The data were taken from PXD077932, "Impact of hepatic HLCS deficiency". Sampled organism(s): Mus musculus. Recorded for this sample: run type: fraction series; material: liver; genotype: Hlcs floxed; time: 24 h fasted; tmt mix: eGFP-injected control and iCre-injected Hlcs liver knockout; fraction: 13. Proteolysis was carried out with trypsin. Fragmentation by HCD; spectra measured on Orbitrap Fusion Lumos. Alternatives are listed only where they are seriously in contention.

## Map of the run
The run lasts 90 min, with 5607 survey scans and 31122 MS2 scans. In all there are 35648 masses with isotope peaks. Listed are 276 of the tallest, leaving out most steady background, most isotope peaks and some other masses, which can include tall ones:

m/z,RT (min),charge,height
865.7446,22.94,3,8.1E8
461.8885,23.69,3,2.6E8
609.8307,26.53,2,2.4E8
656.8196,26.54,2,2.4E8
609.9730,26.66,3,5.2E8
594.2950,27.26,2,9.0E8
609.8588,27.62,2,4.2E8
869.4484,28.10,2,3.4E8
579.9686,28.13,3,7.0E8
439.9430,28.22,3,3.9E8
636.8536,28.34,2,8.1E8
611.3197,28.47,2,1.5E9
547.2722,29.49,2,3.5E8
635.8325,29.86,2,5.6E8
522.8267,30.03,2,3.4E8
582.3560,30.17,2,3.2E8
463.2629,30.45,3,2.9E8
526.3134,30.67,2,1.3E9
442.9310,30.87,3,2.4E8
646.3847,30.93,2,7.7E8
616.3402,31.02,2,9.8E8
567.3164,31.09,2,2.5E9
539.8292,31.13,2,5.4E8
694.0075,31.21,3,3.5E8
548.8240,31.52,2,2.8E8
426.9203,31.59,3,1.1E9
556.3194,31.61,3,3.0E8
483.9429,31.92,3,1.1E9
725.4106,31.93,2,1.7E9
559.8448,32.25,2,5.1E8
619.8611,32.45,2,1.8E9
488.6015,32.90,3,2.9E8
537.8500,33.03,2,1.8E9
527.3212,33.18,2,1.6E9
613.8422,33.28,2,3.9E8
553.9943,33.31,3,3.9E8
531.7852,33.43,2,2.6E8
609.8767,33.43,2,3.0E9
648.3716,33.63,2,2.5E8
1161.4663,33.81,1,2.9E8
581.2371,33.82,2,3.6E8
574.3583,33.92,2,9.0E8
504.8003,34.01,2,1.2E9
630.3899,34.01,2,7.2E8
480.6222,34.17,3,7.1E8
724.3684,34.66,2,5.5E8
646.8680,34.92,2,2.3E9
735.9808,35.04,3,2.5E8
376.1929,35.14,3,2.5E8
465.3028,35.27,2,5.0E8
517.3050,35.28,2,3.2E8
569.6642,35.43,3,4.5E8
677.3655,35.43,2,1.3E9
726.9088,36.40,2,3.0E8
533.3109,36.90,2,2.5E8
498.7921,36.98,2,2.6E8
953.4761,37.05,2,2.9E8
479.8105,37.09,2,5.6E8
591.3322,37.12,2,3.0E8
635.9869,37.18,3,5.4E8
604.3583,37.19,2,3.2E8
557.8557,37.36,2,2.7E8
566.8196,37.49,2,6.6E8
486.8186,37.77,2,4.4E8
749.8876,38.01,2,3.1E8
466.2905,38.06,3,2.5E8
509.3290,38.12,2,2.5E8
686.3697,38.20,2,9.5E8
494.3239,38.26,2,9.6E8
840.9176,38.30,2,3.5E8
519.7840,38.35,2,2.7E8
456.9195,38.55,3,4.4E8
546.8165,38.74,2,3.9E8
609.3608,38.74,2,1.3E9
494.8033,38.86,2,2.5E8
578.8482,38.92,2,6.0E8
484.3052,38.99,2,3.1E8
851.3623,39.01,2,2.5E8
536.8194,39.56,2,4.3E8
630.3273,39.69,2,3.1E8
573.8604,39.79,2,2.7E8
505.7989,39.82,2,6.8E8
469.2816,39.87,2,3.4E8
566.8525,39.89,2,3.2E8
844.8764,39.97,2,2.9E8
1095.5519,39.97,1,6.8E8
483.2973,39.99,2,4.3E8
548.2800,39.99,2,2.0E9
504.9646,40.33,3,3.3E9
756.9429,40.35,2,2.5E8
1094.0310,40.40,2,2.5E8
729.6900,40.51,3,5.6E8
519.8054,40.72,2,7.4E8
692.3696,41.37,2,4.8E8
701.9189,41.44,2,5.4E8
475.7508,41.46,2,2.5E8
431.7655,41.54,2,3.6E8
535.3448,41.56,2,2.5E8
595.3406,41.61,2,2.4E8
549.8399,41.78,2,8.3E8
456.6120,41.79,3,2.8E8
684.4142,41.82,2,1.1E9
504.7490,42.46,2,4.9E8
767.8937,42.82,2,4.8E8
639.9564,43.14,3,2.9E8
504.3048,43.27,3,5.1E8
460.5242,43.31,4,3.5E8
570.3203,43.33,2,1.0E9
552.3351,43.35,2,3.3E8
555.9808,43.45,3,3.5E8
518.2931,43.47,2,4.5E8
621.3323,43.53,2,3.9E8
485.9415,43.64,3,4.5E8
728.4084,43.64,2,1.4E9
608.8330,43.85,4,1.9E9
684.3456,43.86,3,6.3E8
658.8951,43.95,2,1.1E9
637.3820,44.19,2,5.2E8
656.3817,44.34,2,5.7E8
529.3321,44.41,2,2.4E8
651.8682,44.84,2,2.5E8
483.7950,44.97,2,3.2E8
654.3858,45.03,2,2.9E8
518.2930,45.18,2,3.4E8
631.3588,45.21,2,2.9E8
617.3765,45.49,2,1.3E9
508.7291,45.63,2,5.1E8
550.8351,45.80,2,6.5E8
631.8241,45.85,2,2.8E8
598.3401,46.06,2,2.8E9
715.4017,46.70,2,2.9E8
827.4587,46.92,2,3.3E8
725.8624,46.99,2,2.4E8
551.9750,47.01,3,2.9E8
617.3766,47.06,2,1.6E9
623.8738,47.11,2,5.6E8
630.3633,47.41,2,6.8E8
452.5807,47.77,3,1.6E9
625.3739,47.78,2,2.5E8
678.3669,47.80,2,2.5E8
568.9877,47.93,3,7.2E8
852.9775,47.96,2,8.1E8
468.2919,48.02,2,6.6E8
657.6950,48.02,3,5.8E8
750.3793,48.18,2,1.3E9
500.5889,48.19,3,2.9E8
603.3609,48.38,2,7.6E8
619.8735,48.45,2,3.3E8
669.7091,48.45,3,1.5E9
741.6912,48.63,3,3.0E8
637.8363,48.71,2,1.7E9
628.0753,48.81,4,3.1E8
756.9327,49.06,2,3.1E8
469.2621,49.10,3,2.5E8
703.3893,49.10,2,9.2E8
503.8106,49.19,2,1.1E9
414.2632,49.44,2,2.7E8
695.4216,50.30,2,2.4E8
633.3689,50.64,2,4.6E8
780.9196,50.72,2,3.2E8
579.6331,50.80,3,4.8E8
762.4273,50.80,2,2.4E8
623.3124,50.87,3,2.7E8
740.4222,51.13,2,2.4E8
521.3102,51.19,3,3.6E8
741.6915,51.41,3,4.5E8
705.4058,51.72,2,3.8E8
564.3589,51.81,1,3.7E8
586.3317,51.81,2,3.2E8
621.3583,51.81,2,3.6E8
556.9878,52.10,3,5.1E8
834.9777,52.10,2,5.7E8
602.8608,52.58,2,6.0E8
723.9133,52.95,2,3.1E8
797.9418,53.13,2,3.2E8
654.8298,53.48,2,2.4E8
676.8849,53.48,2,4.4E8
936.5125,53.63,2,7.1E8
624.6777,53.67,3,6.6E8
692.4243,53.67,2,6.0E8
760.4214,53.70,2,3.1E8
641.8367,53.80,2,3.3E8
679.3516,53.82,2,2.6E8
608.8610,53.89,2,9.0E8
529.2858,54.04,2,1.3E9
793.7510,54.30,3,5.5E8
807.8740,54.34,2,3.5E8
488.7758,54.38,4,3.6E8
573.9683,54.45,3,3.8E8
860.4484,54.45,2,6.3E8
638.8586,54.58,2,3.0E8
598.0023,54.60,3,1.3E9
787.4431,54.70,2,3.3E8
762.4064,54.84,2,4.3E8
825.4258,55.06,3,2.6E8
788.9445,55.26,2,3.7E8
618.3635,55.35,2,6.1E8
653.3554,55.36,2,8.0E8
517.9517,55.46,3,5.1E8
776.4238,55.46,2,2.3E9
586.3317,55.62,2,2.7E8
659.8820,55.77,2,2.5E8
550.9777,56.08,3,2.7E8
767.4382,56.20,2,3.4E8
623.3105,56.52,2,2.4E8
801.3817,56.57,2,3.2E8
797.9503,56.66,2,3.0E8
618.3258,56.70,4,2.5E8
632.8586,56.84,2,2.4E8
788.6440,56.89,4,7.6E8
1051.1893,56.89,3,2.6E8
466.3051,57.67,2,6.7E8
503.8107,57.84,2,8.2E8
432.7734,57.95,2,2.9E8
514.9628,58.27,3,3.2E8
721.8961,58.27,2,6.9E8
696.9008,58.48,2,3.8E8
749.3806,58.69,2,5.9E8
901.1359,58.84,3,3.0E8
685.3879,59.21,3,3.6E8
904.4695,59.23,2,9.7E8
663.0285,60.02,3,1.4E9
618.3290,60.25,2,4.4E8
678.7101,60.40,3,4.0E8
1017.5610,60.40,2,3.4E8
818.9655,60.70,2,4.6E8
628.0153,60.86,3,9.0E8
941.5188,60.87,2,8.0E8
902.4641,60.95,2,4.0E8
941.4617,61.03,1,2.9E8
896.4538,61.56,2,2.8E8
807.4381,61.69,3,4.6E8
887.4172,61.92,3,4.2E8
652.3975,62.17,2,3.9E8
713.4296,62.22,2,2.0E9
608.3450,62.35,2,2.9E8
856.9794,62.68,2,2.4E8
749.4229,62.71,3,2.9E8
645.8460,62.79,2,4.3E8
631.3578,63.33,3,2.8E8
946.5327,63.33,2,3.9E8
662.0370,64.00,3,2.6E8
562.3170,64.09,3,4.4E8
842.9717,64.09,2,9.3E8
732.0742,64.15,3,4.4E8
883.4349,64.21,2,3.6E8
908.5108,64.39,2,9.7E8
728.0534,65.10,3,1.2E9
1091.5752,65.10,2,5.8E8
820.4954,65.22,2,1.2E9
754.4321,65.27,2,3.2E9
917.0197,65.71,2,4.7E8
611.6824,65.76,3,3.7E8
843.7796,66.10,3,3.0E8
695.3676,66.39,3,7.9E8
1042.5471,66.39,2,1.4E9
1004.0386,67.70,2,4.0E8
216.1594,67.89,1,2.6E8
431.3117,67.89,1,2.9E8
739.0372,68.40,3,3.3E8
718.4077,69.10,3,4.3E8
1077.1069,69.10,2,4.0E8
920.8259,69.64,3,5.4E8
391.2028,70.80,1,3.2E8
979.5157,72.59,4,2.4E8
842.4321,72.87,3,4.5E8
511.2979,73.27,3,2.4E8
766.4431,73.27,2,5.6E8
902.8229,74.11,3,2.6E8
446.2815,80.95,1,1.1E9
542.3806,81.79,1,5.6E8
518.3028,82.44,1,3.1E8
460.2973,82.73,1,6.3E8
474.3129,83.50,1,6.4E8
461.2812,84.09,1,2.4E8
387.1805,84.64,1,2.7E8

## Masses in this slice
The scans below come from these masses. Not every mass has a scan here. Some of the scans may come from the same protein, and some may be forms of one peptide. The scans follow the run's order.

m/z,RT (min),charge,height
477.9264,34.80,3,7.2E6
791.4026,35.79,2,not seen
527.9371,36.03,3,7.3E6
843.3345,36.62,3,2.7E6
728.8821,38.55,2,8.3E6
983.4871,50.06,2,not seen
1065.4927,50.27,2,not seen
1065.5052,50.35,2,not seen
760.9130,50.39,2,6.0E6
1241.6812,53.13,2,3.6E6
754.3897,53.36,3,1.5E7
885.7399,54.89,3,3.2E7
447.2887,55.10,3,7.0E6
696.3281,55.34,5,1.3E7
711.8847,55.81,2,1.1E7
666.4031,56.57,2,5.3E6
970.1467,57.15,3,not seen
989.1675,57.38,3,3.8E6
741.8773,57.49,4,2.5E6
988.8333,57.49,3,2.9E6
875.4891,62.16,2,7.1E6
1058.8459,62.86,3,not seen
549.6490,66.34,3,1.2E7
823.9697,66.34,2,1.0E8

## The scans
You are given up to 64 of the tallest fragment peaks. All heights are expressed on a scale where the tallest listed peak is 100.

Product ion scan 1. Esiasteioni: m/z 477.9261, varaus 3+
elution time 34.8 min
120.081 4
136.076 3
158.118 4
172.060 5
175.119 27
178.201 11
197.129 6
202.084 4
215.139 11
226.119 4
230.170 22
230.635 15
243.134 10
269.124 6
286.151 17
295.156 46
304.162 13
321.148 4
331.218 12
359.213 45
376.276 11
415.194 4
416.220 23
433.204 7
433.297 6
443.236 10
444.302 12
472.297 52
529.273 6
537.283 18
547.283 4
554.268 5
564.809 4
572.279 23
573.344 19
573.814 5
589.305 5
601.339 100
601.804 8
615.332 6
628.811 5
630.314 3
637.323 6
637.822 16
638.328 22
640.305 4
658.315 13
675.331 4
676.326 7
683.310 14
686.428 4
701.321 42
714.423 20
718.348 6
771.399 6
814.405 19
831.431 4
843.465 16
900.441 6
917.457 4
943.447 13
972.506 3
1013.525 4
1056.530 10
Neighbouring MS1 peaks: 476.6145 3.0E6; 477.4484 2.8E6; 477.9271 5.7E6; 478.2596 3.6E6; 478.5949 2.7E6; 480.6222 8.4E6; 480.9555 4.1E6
First choice: (tmt)-ELEIEERER
Probability: 99%
Protein: Eukaryotic translation initiation factor 3 subunit A (Eif3a, P23116)
Fragment annotation: 601.339: b3; 472.297: b2; 295.156: y4(2+); 359.213: b1; 701.321: y5-NH3; 175.119: y1; 416.220: y6(2+); 572.279: y4-NH3; 230.170: cleaved tag; 714.423: b4; 573.344: a3; 814.405: y6-NH3; 537.283: y8(2+); 286.151: y2-H2O; 843.465: b5; 230.635: y3(2+); 304.162: y2; 943.447: y7-NH3; 444.302: a2; 331.218: a1; 215.139: internal LE-CO; 443.236: y3-NH3; 243.134: internal LE; 1056.530: y8-NH3; 718.348: y5; 589.305: y4; 686.428: a4; 564.809: b7(2+); 415.194: internal EER; 831.431: y6; 972.506: b6

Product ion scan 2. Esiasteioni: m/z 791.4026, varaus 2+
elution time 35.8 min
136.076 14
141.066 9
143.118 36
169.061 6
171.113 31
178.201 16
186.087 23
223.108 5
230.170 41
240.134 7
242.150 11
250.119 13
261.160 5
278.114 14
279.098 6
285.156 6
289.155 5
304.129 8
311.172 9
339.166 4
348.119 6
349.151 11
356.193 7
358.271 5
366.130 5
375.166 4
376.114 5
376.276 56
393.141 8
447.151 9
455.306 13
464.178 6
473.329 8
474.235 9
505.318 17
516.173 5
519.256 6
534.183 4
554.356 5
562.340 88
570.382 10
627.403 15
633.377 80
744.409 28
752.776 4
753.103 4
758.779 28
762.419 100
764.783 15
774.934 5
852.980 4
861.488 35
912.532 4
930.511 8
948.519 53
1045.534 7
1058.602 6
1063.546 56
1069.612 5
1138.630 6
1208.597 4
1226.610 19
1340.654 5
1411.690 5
First choice: AVANYDSVEAGEK(tmt)
Probability: 99%
Protein: Peroxisomal multifunctional enzyme type 2 (Hsd17b4, P51660)
Fragment annotation: 762.419: y5; 562.340: y3; 633.377: y4; 376.276: y1; 1063.546: y8; 948.519: y7; 230.170: cleaved tag; 143.118: a2; 861.488: y6; 171.113: b2; 744.409: y5-H2O; 186.087: internal AN; 1226.610: y9; 505.318: y2; 278.114: internal NY; 136.076: imm(Y); 250.119: internal NY-CO; 242.150: b3; 349.151: internal ANY; 930.511: y7-H2O; 393.141: internal NYD; 356.193: b4; 1045.534: y8-H2O; 348.119: internal YDS-H2O; 285.156: internal VAN; 279.098: internal YD; 464.178: internal ANYD; 519.256: b5; 1340.654: y10; 366.130: internal YDS; 1411.690: y11; 1208.597: y9-H2O; 339.166: b4-NH3

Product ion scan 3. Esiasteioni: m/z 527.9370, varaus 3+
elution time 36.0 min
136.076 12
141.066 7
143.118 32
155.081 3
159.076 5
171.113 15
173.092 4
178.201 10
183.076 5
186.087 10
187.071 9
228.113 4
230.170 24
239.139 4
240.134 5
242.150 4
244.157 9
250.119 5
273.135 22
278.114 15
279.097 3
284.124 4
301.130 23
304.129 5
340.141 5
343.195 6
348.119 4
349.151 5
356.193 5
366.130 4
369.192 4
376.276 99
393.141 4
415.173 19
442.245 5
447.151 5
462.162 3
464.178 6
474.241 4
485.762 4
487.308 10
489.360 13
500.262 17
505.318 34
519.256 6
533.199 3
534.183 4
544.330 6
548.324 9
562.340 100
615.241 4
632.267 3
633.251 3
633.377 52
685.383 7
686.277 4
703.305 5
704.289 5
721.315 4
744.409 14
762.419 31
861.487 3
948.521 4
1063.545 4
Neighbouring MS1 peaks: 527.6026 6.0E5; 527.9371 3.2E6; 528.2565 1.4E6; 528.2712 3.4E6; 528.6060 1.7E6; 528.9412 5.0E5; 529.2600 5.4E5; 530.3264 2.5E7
The same neutral mass as scan 2, in a different charge state and at about the same time. Shared peaks include that scan's y1, y2, y3, y4, y5, y6, y7 and y8.
First choice: AVANYDSVEAGEK(tmt)
Probability: 99%
Protein: Peroxisomal multifunctional enzyme type 2 (Hsd17b4, P51660)
Fragment annotation: 562.340: y3; 376.276: y1; 633.377: y4; 505.318: y2; 143.118: a2; 762.419: y5; 230.170: cleaved tag; 171.113: b2; 278.114: internal NY; 744.409: y5-H2O; 136.076: imm(Y); 487.308: y2-H2O; 186.087: internal AN; 244.157: y2-H2O(2+); 187.071: internal GE; 464.178: internal ANYD; 544.330: y3-H2O; 519.256: b5; 250.119: internal NY-CO; 704.289: b7-NH3; 159.076: internal GE-CO; 349.151: internal ANY; 703.305: b7-H2O; 356.193: b4; 721.315: b7; 393.141: internal NYD; 948.521: y7; 366.130: internal YDS; 1063.545: y8; 348.119: internal YDS-H2O; 242.150: b3; 861.487: y6; 279.097: internal YD

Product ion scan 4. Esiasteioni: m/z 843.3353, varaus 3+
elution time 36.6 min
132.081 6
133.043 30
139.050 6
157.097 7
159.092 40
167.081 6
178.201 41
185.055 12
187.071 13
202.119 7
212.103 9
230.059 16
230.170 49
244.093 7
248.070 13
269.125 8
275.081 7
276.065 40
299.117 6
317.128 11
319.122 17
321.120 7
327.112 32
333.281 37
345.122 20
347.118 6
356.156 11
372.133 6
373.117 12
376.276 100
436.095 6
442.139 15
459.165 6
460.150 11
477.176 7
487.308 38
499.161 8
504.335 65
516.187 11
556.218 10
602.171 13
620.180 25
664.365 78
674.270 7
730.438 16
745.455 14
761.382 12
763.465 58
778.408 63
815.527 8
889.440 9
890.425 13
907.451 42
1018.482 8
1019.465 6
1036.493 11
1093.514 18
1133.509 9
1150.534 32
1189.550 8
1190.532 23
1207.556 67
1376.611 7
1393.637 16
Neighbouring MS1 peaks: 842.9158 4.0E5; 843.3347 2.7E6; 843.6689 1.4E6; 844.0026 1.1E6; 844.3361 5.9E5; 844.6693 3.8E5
First choice: C(cam)DPSC(cam)PNGSC(cam)WGGGEENC(cam)QK(tmt)
Probability: 99%
Protein: Epidermal growth factor receptor (Egfr, Q01279)
Fragment annotation: 376.276: y1; 664.365: y3; 1207.556: y9; 504.335: y2; 778.408: y4; 230.170: cleaved tag; 907.451: y5; 276.065: b2; 159.092: imm(W); 487.308: y2-NH3; 1150.534: y8; 133.043: a1; 620.180: b5; 1190.532: y9-NH3; 345.122: a3; 1093.514: y7; 319.122: internal C(cam)W-CO; 1393.637: y10; 442.139: b4-H2O; 890.425: y5-NH3; 248.070: a2; 187.071: internal GE; 602.171: b5-H2O; 373.117: b3; 761.382: y4-NH3; 1036.493: y6; 460.150: b4; 516.187: internal PNGSC(cam); 356.156: internal PNGS; 556.218: internal PSC(cam)PN; 889.440: y5-H2O; 1133.509: y8-NH3; 212.103: internal PN; 269.125: internal PNG; 1189.550: y9-H2O; 1018.482: y6-H2O; 1376.611: y10-NH3; 244.093: internal EN; 275.081: internal NC(cam); 372.133: internal C(cam)PN; 459.165: internal SC(cam)PN; 1019.465: y6-NH3; 347.118: internal C(cam)W

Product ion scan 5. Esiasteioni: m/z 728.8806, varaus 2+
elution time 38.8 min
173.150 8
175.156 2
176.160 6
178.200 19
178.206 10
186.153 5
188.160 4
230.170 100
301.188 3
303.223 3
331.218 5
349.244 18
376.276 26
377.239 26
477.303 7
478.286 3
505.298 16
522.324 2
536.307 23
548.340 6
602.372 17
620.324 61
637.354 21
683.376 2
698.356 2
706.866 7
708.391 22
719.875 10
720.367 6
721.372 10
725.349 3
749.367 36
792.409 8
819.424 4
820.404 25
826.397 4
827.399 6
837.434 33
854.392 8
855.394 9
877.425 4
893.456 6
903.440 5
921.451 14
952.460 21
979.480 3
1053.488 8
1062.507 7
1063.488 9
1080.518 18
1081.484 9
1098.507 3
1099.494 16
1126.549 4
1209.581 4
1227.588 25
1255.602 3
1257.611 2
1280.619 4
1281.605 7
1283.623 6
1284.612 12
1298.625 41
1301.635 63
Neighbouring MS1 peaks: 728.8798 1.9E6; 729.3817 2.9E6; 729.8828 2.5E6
First choice: (tmt)-FQDEATC(cam)K(tmt)
Probability: 99%
Protein: Epidermal growth factor receptor (Egfr, Q01279)
Fragment annotation: 230.170: cleaved tag; 620.324: b3; 749.367: b4; 837.434: y5; 377.239: b1; 376.276: y1; 820.404: b5; 536.307: y2; 708.391: y4; 637.354: y3; 952.460: y6; 349.244: a1; 1080.518: y7; 505.298: b2; 921.451: b6; 721.372: a4; 719.875: precursor-H2O(2+); 1081.484: b7; 1053.488: a7; 792.409: a5; 1062.507: y7-H2O; 477.303: a2; 720.367: precursor-NH3(2+); 893.456: a6; 903.440: b6-H2O; 819.424: y5-H2O

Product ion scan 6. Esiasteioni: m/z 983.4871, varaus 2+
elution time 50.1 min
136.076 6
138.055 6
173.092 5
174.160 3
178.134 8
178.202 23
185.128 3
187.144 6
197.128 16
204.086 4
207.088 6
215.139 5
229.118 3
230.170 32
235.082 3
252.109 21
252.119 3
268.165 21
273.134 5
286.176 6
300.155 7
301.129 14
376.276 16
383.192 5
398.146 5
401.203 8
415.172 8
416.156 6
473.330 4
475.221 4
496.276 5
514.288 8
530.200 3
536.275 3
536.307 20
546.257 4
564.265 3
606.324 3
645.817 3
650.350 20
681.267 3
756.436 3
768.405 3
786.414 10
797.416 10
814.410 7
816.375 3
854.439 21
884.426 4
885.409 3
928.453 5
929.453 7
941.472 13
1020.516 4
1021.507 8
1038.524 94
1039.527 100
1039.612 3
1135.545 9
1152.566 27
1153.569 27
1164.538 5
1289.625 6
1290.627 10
First choice: LTALDYHNPSGFNC(cam)K(tmt)
Probability: 98%
Protein: RNA transcription, translation and transport factor protein (RTRAF, Q9CQE8)
Fragment annotation: 1039.527: y7 M+1; 1038.524: y7; 230.170: cleaved tag; 1153.569: y8 M+1; 1152.566: y8; 268.165: b3-H2O; 854.439: y5; 252.109: internal HN; 650.350: y3; 536.307: y2; 376.276: y1; 197.128: b2-H2O; 301.129: internal YH; 941.472: y6; 797.416: y4; 786.414: a7; 1135.545: y8-NH3; 401.203: internal TALD; 514.288: b5; 415.172: internal YHN; 300.155: internal ALD; 814.410: b7; 286.176: b3; 136.076: imm(Y); 1289.625: y9; 187.144: a2; 416.156: internal DYH; 173.092: internal TA; 215.139: b2; 496.276: b5-H2O; 273.134: internal YH-CO; 928.453: b8; 1020.516: y7-H2O; 185.128: internal AL; 530.200: internal DYHN; 229.118: internal LD

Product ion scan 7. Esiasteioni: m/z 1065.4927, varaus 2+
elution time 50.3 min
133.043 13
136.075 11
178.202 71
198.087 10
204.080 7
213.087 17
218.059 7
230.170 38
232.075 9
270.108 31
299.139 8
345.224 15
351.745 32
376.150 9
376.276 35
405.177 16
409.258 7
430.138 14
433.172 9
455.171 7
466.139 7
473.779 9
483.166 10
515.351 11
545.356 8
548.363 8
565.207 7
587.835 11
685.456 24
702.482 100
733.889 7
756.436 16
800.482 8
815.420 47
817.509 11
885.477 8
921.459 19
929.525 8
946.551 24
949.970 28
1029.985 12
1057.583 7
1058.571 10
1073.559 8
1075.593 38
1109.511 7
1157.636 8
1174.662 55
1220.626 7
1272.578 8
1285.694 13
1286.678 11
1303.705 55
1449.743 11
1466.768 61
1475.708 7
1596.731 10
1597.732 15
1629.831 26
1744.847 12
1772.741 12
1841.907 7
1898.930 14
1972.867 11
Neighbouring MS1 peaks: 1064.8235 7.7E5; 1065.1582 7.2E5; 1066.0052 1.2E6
First choice: AC(cam)GPDYYEVEEDGIRK(tmt)
Probability: 90%
Protein: Epidermal growth factor receptor (Egfr, Q01279)
Fragment annotation: 702.482: y4; 1466.768: y10; 1303.705: y9; 1174.662: y8; 815.420: y11(2+); 230.170: cleaved tag; 1075.593: y7; 376.276: y1; 270.108: internal GPD; 949.970: y14(2+); 1629.831: y11; 946.551: y6; 685.456: y4-NH3; 921.459: y13(2+); 213.087: internal PD; 1898.930: y14; 430.138: internal C(cam)GPD; 133.043: imm(C(cam)); 1285.694: y9-H2O; 1744.847: y12; 1029.985: y15(2+); 1449.743: y10-NH3; 817.509: y5; 587.835: y8(2+); 515.351: y2-NH3; 136.075: imm(Y); 1286.678: y9-NH3; 1058.571: y7-NH3; 483.166: b5-H2O; 232.075: b2; 433.172: internal GPDY; 376.150: internal PDY; 800.482: y5-NH3; 929.525: y6-NH3; 1157.636: y8-NH3; 1841.907: y13; 204.080: a2; 733.889: y10(2+); 1057.583: y7-H2O; 218.059: internal C(cam)G

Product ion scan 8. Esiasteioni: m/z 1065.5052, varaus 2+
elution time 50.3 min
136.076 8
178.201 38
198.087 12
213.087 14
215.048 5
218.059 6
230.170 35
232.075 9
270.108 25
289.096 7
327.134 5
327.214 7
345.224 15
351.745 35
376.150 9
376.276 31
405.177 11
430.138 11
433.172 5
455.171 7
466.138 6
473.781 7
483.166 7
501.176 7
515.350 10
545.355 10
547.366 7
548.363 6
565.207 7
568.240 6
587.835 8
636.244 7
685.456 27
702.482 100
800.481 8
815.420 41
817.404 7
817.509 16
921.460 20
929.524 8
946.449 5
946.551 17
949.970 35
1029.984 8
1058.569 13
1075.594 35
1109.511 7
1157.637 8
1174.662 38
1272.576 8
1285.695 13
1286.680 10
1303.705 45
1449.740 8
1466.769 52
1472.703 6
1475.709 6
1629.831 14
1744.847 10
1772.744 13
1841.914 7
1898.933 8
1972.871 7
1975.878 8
Same precursor as scan 7 and at about the same time. Recurring here: that scan's y11, y11(2+), y12, y13, y13(2+), y14, y14(2+) and y15(2+).
First choice: AC(cam)GPDYYEVEEDGIRK(tmt)
Probability: 99%
Protein: Epidermal growth factor receptor (Egfr, Q01279)
Fragment annotation: 702.482: y4; 1466.769: y10; 1303.705: y9; 815.420: y11(2+); 1174.662: y8; 949.970: y14(2+); 1075.594: y7; 230.170: cleaved tag; 376.276: y1; 685.456: y4-NH3; 270.108: internal GPD; 921.460: y13(2+); 946.551: y6; 817.509: y5; 1629.831: y11; 213.087: internal PD; 1285.695: y9-H2O; 1058.569: y7-NH3; 430.138: internal C(cam)GPD; 1286.680: y9-NH3; 515.350: y2-NH3; 1744.847: y12; 232.075: b2; 376.150: internal PDY; 587.835: y8(2+); 1157.637: y8-NH3; 929.524: y6-NH3; 1898.933: y14; 1029.984: y15(2+); 1449.740: y10-NH3; 136.076: imm(Y); 800.481: y5-NH3; 483.166: b5-H2O; 327.214: internal GIR; 1841.914: y13; 289.096: b3; 501.176: b5; 218.059: internal C(cam)G; 327.134: internal YY; 433.172: internal GPDY

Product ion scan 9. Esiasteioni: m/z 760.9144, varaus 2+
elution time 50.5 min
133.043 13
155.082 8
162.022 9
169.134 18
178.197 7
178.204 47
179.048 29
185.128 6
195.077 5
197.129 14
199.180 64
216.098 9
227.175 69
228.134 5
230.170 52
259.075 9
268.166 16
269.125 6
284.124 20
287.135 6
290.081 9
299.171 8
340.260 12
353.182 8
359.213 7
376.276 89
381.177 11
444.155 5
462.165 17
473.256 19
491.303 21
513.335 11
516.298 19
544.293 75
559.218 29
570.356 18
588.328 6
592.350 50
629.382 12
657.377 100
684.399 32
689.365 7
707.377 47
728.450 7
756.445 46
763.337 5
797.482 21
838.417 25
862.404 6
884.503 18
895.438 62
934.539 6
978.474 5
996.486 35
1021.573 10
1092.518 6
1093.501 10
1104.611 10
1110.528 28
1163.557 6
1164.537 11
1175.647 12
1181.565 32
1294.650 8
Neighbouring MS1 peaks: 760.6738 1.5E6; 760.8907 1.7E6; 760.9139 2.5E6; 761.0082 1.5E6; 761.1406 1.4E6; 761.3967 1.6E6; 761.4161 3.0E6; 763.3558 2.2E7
First choice: ILIANTGMDTDK(tmt)
Probability: 99%
Protein: T-complex protein 1 subunit beta (Cct2, P80314)
Fragment annotation: 376.276: y1; 227.175: b2; 199.180: a2; 895.438: y6; 230.170: cleaved tag; 592.350: y3; 707.377: y4; 996.486: y7; 1181.565: y9; 1110.528: y8; 838.417: y5; 491.303: y2; 340.260: b3; 1164.537: y9-NH3; 1093.501: y8-NH3; 216.098: internal NT; 1294.650: y10; 299.171: internal IAN; 689.365: y4-H2O; 269.125: internal ANT-H2O; 185.128: internal IA; 1163.557: y9-H2O; 287.135: internal ANT; 1092.518: y8-H2O; 978.474: y7-H2O

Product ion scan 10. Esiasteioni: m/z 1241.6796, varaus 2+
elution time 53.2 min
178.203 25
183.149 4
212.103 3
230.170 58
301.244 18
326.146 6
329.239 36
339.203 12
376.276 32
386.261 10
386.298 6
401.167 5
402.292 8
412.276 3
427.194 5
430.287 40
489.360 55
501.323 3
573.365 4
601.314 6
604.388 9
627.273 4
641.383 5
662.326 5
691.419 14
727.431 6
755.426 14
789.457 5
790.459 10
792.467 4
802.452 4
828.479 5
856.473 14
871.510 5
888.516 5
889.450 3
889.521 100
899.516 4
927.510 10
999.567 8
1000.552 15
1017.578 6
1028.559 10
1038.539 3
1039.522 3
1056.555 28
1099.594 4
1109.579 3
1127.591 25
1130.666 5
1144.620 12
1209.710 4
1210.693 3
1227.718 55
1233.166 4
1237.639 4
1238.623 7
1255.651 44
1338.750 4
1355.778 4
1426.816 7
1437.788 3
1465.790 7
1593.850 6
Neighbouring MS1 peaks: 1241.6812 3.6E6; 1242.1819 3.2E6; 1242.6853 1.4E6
First choice: (tmt)-VTPNNTAEAQPLQPTSDLK(tmt)
Probability: 99%
Protein: Torsin-1A-interacting protein 2 (Tor1aip2, Q8BYU6)
Fragment annotation: 889.521: y6; 230.170: cleaved tag; 1227.718: y9; 489.360: y2; 1255.651: b10; 430.287: b2; 329.239: b1; 376.276: y1; 1056.555: b8; 1127.591: b9; 301.244: a1; 1000.552: y7-NH3; 755.426: b5; 691.419: y4; 856.473: b6; 339.203: internal QPL; 1028.559: a8; 927.510: b7; 604.388: y3; 999.567: y7-H2O; 402.292: a2; 1238.623: b10-NH3; 1465.790: b12; 1426.816: y11; 1017.578: y7; 727.431: a5; 1593.850: b13; 326.146: internal PNN; 641.383: b4; 828.479: a6; 1130.666: y8; 871.510: y6-H2O; 427.194: internal TPNN; 401.167: internal PTSD; 899.516: a7; 792.467: y5; 1338.750: y10-NH3; 1099.594: a9; 1355.778: y10; 1237.639: b10-H2O; 1233.166: precursor-NH3(2+); 627.273: internal PNNTAE; 1209.710: y9-H2O; 1210.693: y9-NH3; 1039.522: b8-NH3; 412.276: b2-H2O; 212.103: internal PN; 1109.579: b9-H2O; 1038.539: b8-H2O; 1437.788: a12

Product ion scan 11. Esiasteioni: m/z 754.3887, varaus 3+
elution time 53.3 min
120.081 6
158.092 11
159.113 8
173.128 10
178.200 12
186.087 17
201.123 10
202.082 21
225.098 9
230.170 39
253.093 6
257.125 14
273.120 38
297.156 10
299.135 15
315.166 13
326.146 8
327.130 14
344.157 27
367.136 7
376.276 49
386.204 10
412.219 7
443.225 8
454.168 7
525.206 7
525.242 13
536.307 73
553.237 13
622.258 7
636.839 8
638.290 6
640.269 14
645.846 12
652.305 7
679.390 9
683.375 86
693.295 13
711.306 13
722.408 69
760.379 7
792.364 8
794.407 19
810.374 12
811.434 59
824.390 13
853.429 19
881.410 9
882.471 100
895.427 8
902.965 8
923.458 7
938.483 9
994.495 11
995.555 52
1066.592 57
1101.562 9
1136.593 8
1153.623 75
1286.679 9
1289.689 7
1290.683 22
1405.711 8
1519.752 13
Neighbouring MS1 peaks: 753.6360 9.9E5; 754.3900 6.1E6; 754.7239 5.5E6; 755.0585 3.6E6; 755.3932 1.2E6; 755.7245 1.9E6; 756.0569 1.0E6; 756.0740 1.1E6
First choice: ISNAAVSVNDHSALAQFC(cam)K(tmt)
Probability: 99%
Protein: Trifunctional purine biosynthetic protein adenosine-3 (Gart, Q64737)
Fragment annotation: 882.471: y5; 683.375: y3; 1153.623: y8; 536.307: y2; 811.434: y4; 1066.592: y7; 995.555: y6; 376.276: y1; 230.170: cleaved tag; 273.120: internal SNA; 344.157: internal SNAA; 1290.683: y9; 202.082: internal SN; 794.407: y4-NH3; 853.429: y13(2+); 186.087: internal NA; 257.125: internal NAA; 315.166: b3; 1519.752: y11; 645.846: y9(2+); 158.092: internal NA-CO; 297.156: b3-H2O; 173.128: a2; 201.123: b2; 386.204: b4; 225.098: internal HS; 938.483: y15(2+); 636.839: y9-H2O(2+); 1405.711: y10; 902.965: y14(2+); 1136.593: y8-NH3; 367.136: internal NDH; 454.168: internal NDHS; 760.379: y11(2+); 253.093: internal DH; 120.081: imm(F)

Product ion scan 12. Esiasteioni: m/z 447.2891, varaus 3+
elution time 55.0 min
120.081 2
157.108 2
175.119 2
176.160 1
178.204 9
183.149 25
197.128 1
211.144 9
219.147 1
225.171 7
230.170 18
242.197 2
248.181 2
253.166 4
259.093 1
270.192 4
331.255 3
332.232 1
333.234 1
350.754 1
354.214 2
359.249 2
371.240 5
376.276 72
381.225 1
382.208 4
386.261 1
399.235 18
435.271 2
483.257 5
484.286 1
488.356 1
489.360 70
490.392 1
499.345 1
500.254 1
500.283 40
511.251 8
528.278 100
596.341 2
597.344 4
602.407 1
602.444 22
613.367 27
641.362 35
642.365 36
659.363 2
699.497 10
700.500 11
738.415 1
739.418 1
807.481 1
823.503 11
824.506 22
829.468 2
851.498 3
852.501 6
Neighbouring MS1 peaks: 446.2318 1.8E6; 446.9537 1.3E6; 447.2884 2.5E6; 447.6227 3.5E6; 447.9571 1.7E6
First choice: RLEEIPLIK(tmt)
Probability: 99%
Protein: Eukaryotic translation initiation factor 3 subunit A (Eif3a, P23116)
Fragment annotation: 528.278: b4; 376.276: y1; 489.360: y2; 500.283: a4; 641.362: b5; 613.367: a5; 183.149: internal IP-CO; 602.444: y3; 399.235: b3; 230.170: cleaved tag; 823.503: a7; 699.497: y4; 211.144: internal IP; 511.251: b4-NH3; 371.240: a3; 382.208: b3-NH3; 270.192: b2; 253.166: b2-NH3; 851.498: b7; 242.197: a2; 359.249: y1-NH3; 738.415: b6; 381.225: b3-H2O; 259.093: internal EE

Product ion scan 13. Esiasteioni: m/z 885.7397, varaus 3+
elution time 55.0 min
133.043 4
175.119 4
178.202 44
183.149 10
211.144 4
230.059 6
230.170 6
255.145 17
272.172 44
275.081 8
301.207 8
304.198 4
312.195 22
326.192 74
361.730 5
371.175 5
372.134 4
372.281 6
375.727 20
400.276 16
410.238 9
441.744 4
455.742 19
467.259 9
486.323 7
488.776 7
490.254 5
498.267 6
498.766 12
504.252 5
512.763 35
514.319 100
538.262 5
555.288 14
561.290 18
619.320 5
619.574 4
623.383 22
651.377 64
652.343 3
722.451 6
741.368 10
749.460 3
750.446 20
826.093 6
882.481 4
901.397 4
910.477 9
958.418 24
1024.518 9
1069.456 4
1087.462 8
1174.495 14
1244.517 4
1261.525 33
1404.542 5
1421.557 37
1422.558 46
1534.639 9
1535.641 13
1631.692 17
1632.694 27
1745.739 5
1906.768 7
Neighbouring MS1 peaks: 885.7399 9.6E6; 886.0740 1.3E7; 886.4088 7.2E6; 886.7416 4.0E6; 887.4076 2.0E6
First choice: (tmt)-AVNHVC(cam)NPLC(cam)SSEGC(cam)WGPEPR
Probability: 99%
Protein: Epidermal growth factor receptor (Egfr, Q01279)
Fragment annotation: 514.319: b3; 326.192: b4(2+); 651.377: b4; 1422.558: y12 M+1; 272.172: y2; 1421.557: y12; 512.763: b7(2+); 1261.525: y11; 1632.694: y14 M+1; 958.418: y8; 623.383: a4; 375.727: b5(2+); 750.446: b5; 455.742: b6(2+); 561.290: b8(2+); 1631.692: y14; 255.145: y2-NH3; 400.276: b2; 1174.495: y10; 555.288: y5; 1535.641: y13 M+1; 183.149: internal PL-CO; 741.368: y6; 1024.518: b7; 1534.639: y13; 910.477: b6; 301.207: b1; 1087.462: y9; 275.081: internal C(cam)N; 486.323: a3; 498.267: y4; 230.170: cleaved tag; 372.281: a2; 722.451: a5; 1404.542: y12-NH3; 538.262: y5-NH3; 1745.739: y15; 371.175: internal PLC(cam); 504.252: b7-NH3(2+); 211.144: internal PL; 133.043: imm(C(cam)); 175.119: y1; 901.397: y7; 1069.456: y9-H2O; 372.134: internal C(cam)NP; 882.481: a6

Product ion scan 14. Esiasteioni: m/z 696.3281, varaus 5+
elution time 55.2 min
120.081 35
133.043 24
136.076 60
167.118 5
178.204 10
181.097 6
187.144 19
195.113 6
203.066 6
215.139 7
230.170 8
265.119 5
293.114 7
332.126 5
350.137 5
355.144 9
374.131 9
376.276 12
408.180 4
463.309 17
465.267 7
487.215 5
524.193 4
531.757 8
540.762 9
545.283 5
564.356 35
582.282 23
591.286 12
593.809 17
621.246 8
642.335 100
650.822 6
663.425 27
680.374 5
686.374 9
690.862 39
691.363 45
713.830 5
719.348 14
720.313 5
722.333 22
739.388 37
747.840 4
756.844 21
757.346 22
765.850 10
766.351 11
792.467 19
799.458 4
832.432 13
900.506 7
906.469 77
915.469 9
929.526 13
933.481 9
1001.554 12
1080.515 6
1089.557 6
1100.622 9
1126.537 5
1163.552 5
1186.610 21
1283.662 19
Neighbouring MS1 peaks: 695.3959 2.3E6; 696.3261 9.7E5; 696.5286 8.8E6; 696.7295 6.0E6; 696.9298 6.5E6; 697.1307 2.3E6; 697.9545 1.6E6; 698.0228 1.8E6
First choice: TLTHEHLTM(ox)TFDSFYC(cam)PPPPC(cam)HEVTSK(tmt)
Probability: 99%
Protein: N-acetyltaurine hydrolase (Pter, Q60866)
Fragment annotation: 642.335: y9(2+); 136.076: imm(Y); 691.363: y10(2+) M+1; 690.862: y10(2+); 739.388: y11(2+); 120.081: imm(F); 564.356: y3; 663.425: y4; 133.043: imm(C(cam)); 757.346: b13-H2O(2+) M+1; 722.333: b12(2+); 756.844: b13-H2O(2+); 1186.610: y8; 1283.662: y9; 792.467: y5; 187.144: a2; 463.309: y2; 593.809: y8(2+); 719.348: b6; 929.526: y6; 832.432: b7; 376.276: y1; 591.286: b10(2+); 766.351: y17(3+); 765.850: b13(2+); 933.481: b8; 540.762: b9(2+); 915.469: b8-H2O; 355.144: internal C(cam)PP; 230.170: cleaved tag; 531.757: b9-H2O(2+); 621.246: internal PPC(cam)HE; 465.267: y6(2+); 215.139: b2; 195.113: internal PP; 203.066: internal DS; 1089.557: y7; 1080.515: b9; 167.118: internal PP-CO; 545.283: y7(2+); 350.137: internal TM(ox)T; 1163.552: b10-H2O; 332.126: internal TM(ox)T-H2O; 720.313: internal PPC(cam)HEV; 524.193: internal PC(cam)HE

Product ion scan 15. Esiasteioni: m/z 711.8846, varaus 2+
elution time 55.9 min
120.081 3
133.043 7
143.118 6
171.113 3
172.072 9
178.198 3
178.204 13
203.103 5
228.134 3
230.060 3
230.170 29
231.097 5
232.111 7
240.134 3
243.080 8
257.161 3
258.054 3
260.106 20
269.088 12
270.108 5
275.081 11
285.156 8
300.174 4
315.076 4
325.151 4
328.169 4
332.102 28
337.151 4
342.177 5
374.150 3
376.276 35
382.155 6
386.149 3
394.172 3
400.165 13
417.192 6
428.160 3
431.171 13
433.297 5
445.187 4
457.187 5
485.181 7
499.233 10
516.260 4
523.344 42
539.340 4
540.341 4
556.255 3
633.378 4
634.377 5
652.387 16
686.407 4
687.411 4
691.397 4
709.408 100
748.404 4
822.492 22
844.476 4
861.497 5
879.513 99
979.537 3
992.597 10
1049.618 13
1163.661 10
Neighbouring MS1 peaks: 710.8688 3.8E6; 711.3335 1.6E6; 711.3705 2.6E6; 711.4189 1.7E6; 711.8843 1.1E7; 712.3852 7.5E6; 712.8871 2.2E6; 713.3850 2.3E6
First choice: VC(cam)NGIGIGEFK(tmt)
Probability: 99%
Protein: Epidermal growth factor receptor (Egfr, Q01279)
Fragment annotation: 709.408: y4; 879.513: y6; 523.344: y2; 376.276: y1; 230.170: cleaved tag; 332.102: internal C(cam)NG; 822.492: y5; 260.106: b2; 652.387: y3; 431.171: b4; 1049.618: y8; 275.081: internal C(cam)N; 1163.661: y9; 992.597: y7; 172.072: internal NG; 285.156: internal NGI; 232.111: a2; 133.043: imm(C(cam)); 143.118: internal GI-CO; 342.177: internal NGIG; 861.497: y6-H2O; 634.377: y3-H2O; 691.397: y4-H2O; 445.187: internal C(cam)NGI; 120.081: imm(F); 171.113: internal GI; 374.150: b3; 228.134: internal GIG

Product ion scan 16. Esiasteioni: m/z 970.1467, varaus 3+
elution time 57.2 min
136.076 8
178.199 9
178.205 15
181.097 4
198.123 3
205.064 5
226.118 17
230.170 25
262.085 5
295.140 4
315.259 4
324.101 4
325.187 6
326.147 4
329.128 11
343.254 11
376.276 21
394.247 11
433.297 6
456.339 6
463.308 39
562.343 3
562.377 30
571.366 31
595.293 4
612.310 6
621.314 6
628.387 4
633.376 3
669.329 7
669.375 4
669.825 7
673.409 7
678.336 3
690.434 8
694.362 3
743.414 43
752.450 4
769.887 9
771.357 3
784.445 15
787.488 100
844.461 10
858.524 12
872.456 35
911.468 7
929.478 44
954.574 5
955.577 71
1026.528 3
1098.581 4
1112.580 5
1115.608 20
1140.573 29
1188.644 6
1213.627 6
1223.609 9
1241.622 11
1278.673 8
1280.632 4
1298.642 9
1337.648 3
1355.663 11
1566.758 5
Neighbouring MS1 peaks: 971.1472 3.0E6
First choice: (tmt)-LLDGDEGPNTGGM(ox)GAYC(cam)PAPQVSK(tmt)
Probability: 99%
Protein: Trifunctional purine biosynthetic protein adenosine-3 (Gart, Q64737)
Fragment annotation: 787.488: y5; 955.577: y7; 929.478: b7; 743.414: b5; 463.308: y2; 872.456: b6; 571.366: b3; 562.377: y3; 1140.573: b9; 230.170: cleaved tag; 376.276: y1; 1115.608: y8; 226.118: internal PQ; 858.524: y6; 343.254: b1; 1355.663: b12; 1241.622: b10; 329.128: internal C(cam)PA; 394.247: y5(2+); 844.461: a6; 1298.642: b11; 1223.609: b10-H2O; 1278.673: y9; 136.076: imm(Y); 690.434: y4; 673.409: y4-NH3; 911.468: b7-H2O; 1213.627: a10; 456.339: b2; 325.187: internal PQV; 262.085: internal GGM(ox); 1566.758: b15-CH4SO; 205.064: internal GM(ox); 1112.580: a9; 315.259: a1; 1098.581: y8-NH3; 628.387: b4; 1280.632: b11-H2O; 324.101: internal YC(cam); 198.123: internal PQ-CO; 1026.528: b8; 1337.648: b12-H2O

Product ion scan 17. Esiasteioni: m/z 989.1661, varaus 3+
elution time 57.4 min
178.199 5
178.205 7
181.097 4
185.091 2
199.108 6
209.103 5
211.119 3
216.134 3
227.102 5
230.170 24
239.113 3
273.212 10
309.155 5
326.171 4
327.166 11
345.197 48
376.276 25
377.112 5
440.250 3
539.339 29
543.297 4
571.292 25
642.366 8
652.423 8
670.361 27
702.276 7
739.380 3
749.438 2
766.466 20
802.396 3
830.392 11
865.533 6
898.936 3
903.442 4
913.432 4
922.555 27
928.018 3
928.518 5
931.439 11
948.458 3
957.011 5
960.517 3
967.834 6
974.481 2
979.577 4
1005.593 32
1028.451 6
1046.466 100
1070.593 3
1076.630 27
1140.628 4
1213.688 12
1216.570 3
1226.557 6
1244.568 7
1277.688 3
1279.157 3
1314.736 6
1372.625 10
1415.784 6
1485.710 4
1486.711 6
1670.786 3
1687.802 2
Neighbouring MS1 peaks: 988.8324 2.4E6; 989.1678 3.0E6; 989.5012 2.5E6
First choice: (tmt)-DPEVC(cam)TDPTQLTTHAM(ox)GVNIYK(tmt) as its M+1 isotope
Probability: 99%
Protein: Large ribosomal subunit protein mL54 (Mrpl54, Q9CPW3)
Fragment annotation: 1046.466: b7; 345.197: b1; 1005.593: y7-CH4SO; 539.339: y2; 1076.630: y8-CH4SO; 670.361: b4; 922.555: y6; 571.292: b3; 376.276: y1; 230.170: cleaved tag; 766.466: y4; 1213.688: y9-CH4SO; 931.439: b6; 327.166: internal PTQ; 830.392: b5; 1372.625: b10; 652.423: y3; 642.366: a4; 1244.568: b9; 702.276: internal PEVC(cam)TD; 1028.451: b7-H2O; 1486.711: b11 M+1; 199.108: internal PT; 1415.784: y11-CH4SO; 1314.736: y10-CH4SO; 865.533: y5; 1226.557: b9-H2O; 309.155: internal PTQ-H2O; 377.112: internal C(cam)TD; 227.102: internal PE; 209.103: internal HA; 1140.628: y8; 543.297: a3; 181.097: internal PT-H2O; 913.432: b6-H2O; 1485.710: b11; 326.171: internal PEV; 903.442: a6; 1216.570: a9; 948.458: b15(2+); 1277.688: y9; 802.396: a5; 440.250: internal PTQL; 239.113: internal TH; 1670.786: b13-NH3; 211.119: internal TH-CO; 1687.802: b13; 749.438: y4-NH3

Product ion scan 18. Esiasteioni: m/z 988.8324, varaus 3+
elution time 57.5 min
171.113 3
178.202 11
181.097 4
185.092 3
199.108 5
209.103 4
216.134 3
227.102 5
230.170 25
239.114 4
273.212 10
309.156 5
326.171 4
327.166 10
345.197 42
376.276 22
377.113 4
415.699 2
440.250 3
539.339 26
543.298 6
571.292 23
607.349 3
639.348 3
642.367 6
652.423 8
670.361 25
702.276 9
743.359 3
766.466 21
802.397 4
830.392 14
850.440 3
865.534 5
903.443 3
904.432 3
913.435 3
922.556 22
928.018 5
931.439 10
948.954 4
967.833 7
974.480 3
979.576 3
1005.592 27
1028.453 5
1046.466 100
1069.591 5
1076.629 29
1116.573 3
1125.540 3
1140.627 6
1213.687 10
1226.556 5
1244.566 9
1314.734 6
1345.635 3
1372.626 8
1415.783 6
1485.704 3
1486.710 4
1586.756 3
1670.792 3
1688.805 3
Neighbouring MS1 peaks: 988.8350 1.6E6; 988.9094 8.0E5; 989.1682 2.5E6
First choice: (tmt)-DPEVC(cam)TDPTQLTTHAM(ox)GVNIYK(tmt)
Probability: 99%
Protein: Large ribosomal subunit protein mL54 (Mrpl54, Q9CPW3)
Fragment annotation: 1046.466: b7; 345.197: b1; 1076.629: y8-CH4SO; 1005.592: y7-CH4SO; 539.339: y2; 670.361: b4; 230.170: cleaved tag; 571.292: b3; 922.556: y6; 376.276: y1; 766.466: y4; 830.392: b5; 931.439: b6; 327.166: internal PTQ; 1213.687: y9-CH4SO; 702.276: internal PEVC(cam)TD; 1244.566: b9; 652.423: y3; 1372.626: b10; 642.367: a4; 1415.783: y11-CH4SO; 1140.627: y8; 1314.734: y10-CH4SO; 543.298: a3; 865.534: y5; 1226.556: b9-H2O; 1028.453: b7-H2O; 309.156: internal PTQ-H2O; 227.102: internal PE; 1069.591: y7; 199.108: internal PT; 377.113: internal C(cam)TD; 1486.710: b11 M+1; 326.171: internal PEV; 209.103: internal HA; 239.114: internal TH; 181.097: internal PT-H2O; 802.397: a5; 1586.756: b12; 913.435: b6-H2O; 607.349: y9-CH4SO(2+); 1485.704: b11; 903.443: a6; 1670.792: b13-NH3; 171.113: internal PT-CO; 440.250: internal PTQL; 639.348: y9(2+)

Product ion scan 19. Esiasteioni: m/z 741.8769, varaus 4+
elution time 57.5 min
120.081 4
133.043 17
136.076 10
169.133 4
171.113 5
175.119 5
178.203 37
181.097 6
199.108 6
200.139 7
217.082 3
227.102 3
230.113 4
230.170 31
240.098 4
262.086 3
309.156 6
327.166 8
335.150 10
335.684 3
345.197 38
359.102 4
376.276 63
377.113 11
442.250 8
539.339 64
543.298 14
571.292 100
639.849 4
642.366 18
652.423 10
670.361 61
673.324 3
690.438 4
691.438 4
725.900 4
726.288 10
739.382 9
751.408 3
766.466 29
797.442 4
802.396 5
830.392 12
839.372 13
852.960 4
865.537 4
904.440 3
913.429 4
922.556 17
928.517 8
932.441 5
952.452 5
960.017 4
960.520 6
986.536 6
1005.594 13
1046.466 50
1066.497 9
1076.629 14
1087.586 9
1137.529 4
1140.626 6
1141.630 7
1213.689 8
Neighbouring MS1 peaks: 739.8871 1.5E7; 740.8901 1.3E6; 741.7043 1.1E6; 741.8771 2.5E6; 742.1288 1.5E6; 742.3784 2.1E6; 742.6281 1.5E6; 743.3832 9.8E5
Same neutral mass as scan 18, at another charge and at about the same time. Recurring here: scan 18's b7, y1, y2, y3, y4, y5, y6 and y8.
First choice: (tmt)-DPEVC(cam)TDPTQLTTHAM(ox)GVNIYK(tmt)
Probability: 99%
Protein: Large ribosomal subunit protein mL54 (Mrpl54, Q9CPW3)
Fragment annotation: 571.292: b3; 539.339: y2; 376.276: y1; 670.361: b4; 1046.466: b7; 345.197: b1; 230.170: cleaved tag; 766.466: y4; 642.366: a4; 133.043: imm(C(cam)); 922.556: y6; 543.298: a3; 1076.629: y8-CH4SO; 1005.594: y7-CH4SO; 830.392: b5; 377.113: internal C(cam)TD; 652.423: y3; 136.076: imm(Y); 1213.689: y9-CH4SO; 327.166: internal PTQ; 442.250: b2; 1141.630: y8 M+1; 181.097: internal PT-H2O; 309.156: internal PTQ-H2O; 960.520: y15(2+) M+1; 1140.626: y8; 199.108: internal PT; 171.113: internal PT-CO; 802.396: a5; 359.102: internal C(cam)TD-H2O; 960.017: y15(2+); 865.537: y5; 230.113: internal TQ; 913.429: b6-H2O; 262.086: internal C(cam)T; 217.082: internal TD; 227.102: internal PE

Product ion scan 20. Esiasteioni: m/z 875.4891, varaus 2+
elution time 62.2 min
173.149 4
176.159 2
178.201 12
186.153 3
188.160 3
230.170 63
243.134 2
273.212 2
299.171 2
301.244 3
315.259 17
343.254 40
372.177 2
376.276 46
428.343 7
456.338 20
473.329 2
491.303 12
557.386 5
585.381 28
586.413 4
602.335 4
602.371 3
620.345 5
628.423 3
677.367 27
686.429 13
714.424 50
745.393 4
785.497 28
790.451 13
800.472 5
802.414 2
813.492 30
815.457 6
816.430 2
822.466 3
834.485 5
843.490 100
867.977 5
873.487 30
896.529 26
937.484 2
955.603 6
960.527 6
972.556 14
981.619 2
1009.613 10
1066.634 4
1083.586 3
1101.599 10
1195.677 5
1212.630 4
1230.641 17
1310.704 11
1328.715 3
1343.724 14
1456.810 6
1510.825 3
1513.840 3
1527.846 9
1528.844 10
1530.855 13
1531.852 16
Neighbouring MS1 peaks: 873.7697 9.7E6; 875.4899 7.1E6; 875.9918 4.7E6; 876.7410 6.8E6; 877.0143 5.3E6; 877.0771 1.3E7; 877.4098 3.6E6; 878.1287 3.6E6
First choice: (tmt)-LIEEVM(ox)IGEDK(tmt)
Probability: 99%
Protein: T-complex protein 1 subunit beta (Cct2, P80314)
Fragment annotation: 843.490: precursor-CH4SO(2+); 230.170: cleaved tag; 714.424: b4; 376.276: y1; 343.254: b1; 813.492: b5; 873.487: y6-CH4SO; 785.497: a5; 585.381: b3; 677.367: y4; 896.529: b6-CH4SO; 456.338: b2; 1230.641: y9-CH4SO; 315.259: a1; 1343.724: y10-CH4SO; 972.556: y7-CH4SO; 790.451: y5; 686.429: a4; 491.303: y2; 1310.704: b10-CH4SO; 1009.613: b7-CH4SO; 1101.599: y8-CH4SO; 428.343: a2; 960.527: b6; 557.386: a3; 620.345: y3; 1195.677: b9-CH4SO; 1066.634: b8-CH4SO; 602.335: y3-H2O; 372.177: internal IEE; 937.484: y6

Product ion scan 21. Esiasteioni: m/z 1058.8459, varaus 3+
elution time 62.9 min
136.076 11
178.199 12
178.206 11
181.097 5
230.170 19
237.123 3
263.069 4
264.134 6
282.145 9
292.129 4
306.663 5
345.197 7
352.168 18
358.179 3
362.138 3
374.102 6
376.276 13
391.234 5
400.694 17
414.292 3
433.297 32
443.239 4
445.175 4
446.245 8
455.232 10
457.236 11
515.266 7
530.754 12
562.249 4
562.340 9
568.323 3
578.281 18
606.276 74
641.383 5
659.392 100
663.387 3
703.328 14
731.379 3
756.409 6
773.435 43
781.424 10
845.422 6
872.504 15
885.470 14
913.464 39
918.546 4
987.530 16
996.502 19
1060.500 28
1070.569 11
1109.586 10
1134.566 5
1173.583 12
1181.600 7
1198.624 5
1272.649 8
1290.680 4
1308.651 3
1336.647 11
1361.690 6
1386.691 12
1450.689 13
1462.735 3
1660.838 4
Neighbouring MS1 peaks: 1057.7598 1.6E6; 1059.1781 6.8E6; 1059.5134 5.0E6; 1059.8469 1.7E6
First choice: (tmt)-DTC(cam)PPLM(ox)LYNPTTYQM(ox)DVNPEGK(tmt)
Probability: 99%
Protein: Epidermal growth factor receptor (Egfr, Q01279)
Fragment annotation: 659.392: y4; 606.276: b3; 773.435: y5; 913.464: b6; 433.297: y2; 1060.500: b7; 230.170: cleaved tag; 996.502: b7-CH4SO; 578.281: a3; 987.530: y7; 872.504: y6; 703.328: b4; 885.470: a6; 376.276: y1; 1450.689: b10; 1173.583: b8; 1386.691: b10-CH4SO; 1070.569: y8-CH4SO; 136.076: imm(Y); 1336.647: b9; 455.232: internal PPLM(ox); 1109.586: b8-CH4SO; 562.340: y3; 1272.649: b9-CH4SO; 446.245: b2; 345.197: b1; 264.134: internal YQ-CO; 756.409: y5-NH3; 1361.690: y10-CH4SO; 1198.624: y9-CH4SO; 1134.566: y8; 641.383: y4-H2O; 1660.838: y13-CH4SO; 292.129: internal YQ; 263.069: internal M(ox)D; 358.179: internal PLM(ox); 731.379: internal PPLM(ox)LY; 1308.651: a9; 1462.735: y11-CH4SO; 362.138: internal M(ox)DV

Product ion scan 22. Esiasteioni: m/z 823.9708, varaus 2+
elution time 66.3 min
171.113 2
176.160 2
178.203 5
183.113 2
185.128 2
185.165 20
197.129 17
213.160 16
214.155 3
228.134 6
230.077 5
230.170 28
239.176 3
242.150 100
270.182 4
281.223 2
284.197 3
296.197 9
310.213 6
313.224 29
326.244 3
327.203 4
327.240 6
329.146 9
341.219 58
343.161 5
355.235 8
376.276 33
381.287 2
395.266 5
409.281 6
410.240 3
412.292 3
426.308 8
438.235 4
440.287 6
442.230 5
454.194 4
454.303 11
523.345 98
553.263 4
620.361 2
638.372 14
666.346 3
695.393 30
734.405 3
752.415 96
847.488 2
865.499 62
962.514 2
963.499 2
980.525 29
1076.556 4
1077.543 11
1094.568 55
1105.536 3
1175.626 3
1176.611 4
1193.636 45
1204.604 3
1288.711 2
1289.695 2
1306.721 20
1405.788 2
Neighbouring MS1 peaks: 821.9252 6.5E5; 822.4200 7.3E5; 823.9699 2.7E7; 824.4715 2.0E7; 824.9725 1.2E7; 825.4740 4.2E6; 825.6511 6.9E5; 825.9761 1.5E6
First choice: GALVIVNDLGGDFK(tmt)
Probability: 99%
Protein: Peroxisomal multifunctional enzyme type 2 (Hsd17b4, P51660)
Fragment annotation: 242.150: b3; 523.345: y2; 752.415: y5; 865.499: y6; 341.219: b4; 1094.568: y8; 1193.636: y9; 376.276: y1; 695.393: y4; 980.525: y7; 313.224: a4; 230.170: cleaved tag; 185.165: internal LV-CO; 1306.721: y10; 213.160: internal LV; 638.372: y3; 454.303: b5; 1077.543: y8-NH3; 329.146: internal VND; 426.308: a5; 228.134: internal LGG; 343.161: internal NDL; 442.230: internal IVND; 230.077: internal ND; 1176.611: y9-NH3; 1076.556: y8-H2O; 327.203: internal IVN; 734.405: y5-H2O; 1175.626: y9-H2O; 214.155: a3; 326.244: internal LVI; 284.197: internal ALV; 1289.695: y10-NH3; 962.514: y7-H2O; 1405.788: y11; 963.499: y7-NH3; 847.488: y6-H2O; 1288.711: y10-H2O; 620.361: y3-H2O; 185.128: internal AL; 171.113: internal LG

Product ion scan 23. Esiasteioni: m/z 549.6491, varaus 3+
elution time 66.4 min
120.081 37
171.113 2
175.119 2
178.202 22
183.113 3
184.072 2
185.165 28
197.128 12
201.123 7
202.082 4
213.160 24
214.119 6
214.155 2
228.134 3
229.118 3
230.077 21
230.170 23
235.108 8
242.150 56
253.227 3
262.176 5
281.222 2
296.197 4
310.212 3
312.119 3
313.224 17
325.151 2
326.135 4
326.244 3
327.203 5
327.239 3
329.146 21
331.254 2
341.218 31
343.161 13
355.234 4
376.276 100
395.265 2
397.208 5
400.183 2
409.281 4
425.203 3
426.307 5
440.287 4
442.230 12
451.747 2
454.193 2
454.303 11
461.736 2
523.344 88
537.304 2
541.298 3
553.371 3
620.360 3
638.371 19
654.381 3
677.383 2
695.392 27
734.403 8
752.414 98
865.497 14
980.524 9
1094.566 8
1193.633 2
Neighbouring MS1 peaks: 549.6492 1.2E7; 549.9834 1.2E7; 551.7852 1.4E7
Same neutral mass as scan 22, in a different charge state and at about the same time. Recurring here: scan 22's y2, y3, y4, y5, y6, y7, y8 and y9.
First choice: GALVIVNDLGGDFK(tmt)
Probability: 99%
Protein: Peroxisomal multifunctional enzyme type 2 (Hsd17b4, P51660)
Fragment annotation: 376.276: y1; 752.414: y5; 523.344: y2; 242.150: b3; 120.081: imm(F); 341.218: b4; 185.165: internal LV-CO; 695.392: y4; 213.160: internal LV; 230.170: cleaved tag; 329.146: internal VND; 230.077: internal ND; 638.371: y3; 313.224: a4; 865.497: y6; 343.161: internal NDL; 442.230: internal IVND; 454.303: b5; 980.524: y7; 734.403: y5-H2O; 1094.566: y8; 201.123: internal DL-CO; 214.119: internal VN; 426.307: a5; 262.176: y2(2+); 327.203: internal IVN; 202.082: internal ND-CO; 228.134: internal LGG; 326.244: internal LVI; 620.360: y3-H2O; 553.371: b6; 229.118: internal DL; 1193.633: y9; 171.113: internal LG; 400.183: internal NDLG; 677.383: y4-H2O; 214.155: a3

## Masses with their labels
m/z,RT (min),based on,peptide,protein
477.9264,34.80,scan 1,(tmt)-ELEIEERER,Eif3a
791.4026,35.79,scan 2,AVANYDSVEAGEK(tmt),Hsd17b4
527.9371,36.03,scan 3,AVANYDSVEAGEK(tmt),Hsd17b4
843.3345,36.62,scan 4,C(cam)DPSC(cam)PNGSC(cam)WGGGEENC(cam)QK(tmt),Egfr
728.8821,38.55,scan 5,(tmt)-FQDEATC(cam)K(tmt),Egfr
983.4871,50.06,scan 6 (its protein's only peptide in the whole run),LTALDYHNPSGFNC(cam)K(tmt),RTRAF (rests on one peptide)
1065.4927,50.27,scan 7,AC(cam)GPDYYEVEEDGIRK(tmt),Egfr
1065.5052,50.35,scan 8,AC(cam)GPDYYEVEEDGIRK(tmt),Egfr
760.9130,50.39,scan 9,ILIANTGMDTDK(tmt),Cct2
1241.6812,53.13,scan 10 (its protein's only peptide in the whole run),(tmt)-VTPNNTAEAQPLQPTSDLK(tmt),Tor1aip2 (rests on one peptide)
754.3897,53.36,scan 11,ISNAAVSVNDHSALAQFC(cam)K(tmt),Gart
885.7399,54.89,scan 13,(tmt)-AVNHVC(cam)NPLC(cam)SSEGC(cam)WGPEPR,Egfr
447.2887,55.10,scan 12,RLEEIPLIK(tmt),Eif3a
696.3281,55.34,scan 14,TLTHEHLTM(ox)TFDSFYC(cam)PPPPC(cam)HEVTSK(tmt),Pter
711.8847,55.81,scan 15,VC(cam)NGIGIGEFK(tmt),Egfr
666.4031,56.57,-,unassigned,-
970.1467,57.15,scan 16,(tmt)-LLDGDEGPNTGGM(ox)GAYC(cam)PAPQVSK(tmt),Gart
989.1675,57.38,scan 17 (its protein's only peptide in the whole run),(tmt)-DPEVC(cam)TDPTQLTTHAM(ox)GVNIYK(tmt) as its M+1 isotope,Mrpl54 (rests on one peptide)
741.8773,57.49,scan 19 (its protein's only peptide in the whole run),(tmt)-DPEVC(cam)TDPTQLTTHAM(ox)GVNIYK(tmt),Mrpl54 (rests on one peptide)
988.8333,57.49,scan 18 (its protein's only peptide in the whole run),(tmt)-DPEVC(cam)TDPTQLTTHAM(ox)GVNIYK(tmt),Mrpl54 (rests on one peptide)
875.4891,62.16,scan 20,(tmt)-LIEEVM(ox)IGEDK(tmt),Cct2
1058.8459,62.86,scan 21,(tmt)-DTC(cam)PPLM(ox)LYNPTTYQM(ox)DVNPEGK(tmt),Egfr
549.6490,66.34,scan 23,GALVIVNDLGGDFK(tmt),Hsd17b4
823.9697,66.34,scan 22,GALVIVNDLGGDFK(tmt),Hsd17b4

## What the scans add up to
- Scans 1 and 12: 2 peptides of Eukaryotic translation initiation factor 3 subunit A (Eif3a, P23116). These scans cover residues 703-711 and 862-870 of its 1344 residues.
- Scans 2, 3, 22 and 23: 2 peptides of Peroxisomal multifunctional enzyme type 2 (Hsd17b4, P51660). These scans cover residues 33-46 and 69-81 of its 735 residues.
- Scans 4, 5, 7, 8, 13, 15 and 21: 6 peptides of Epidermal growth factor receptor (Egfr, Q01279). These scans cover residues 190-209, 254-284, 310-325, 336-346 and 501-521 of its 1210 residues.
- Scans 9 and 20: 2 peptides of T-complex protein 1 subunit beta (Cct2, P80314). These scans cover residues 237-248 and 348-358 of its 535 residues.
- Scans 11 and 16: 2 peptides of Trifunctional purine biosynthetic protein adenosine-3 (Gart, Q64737). These scans cover residues 45-63 and 221-244 of its 1010 residues.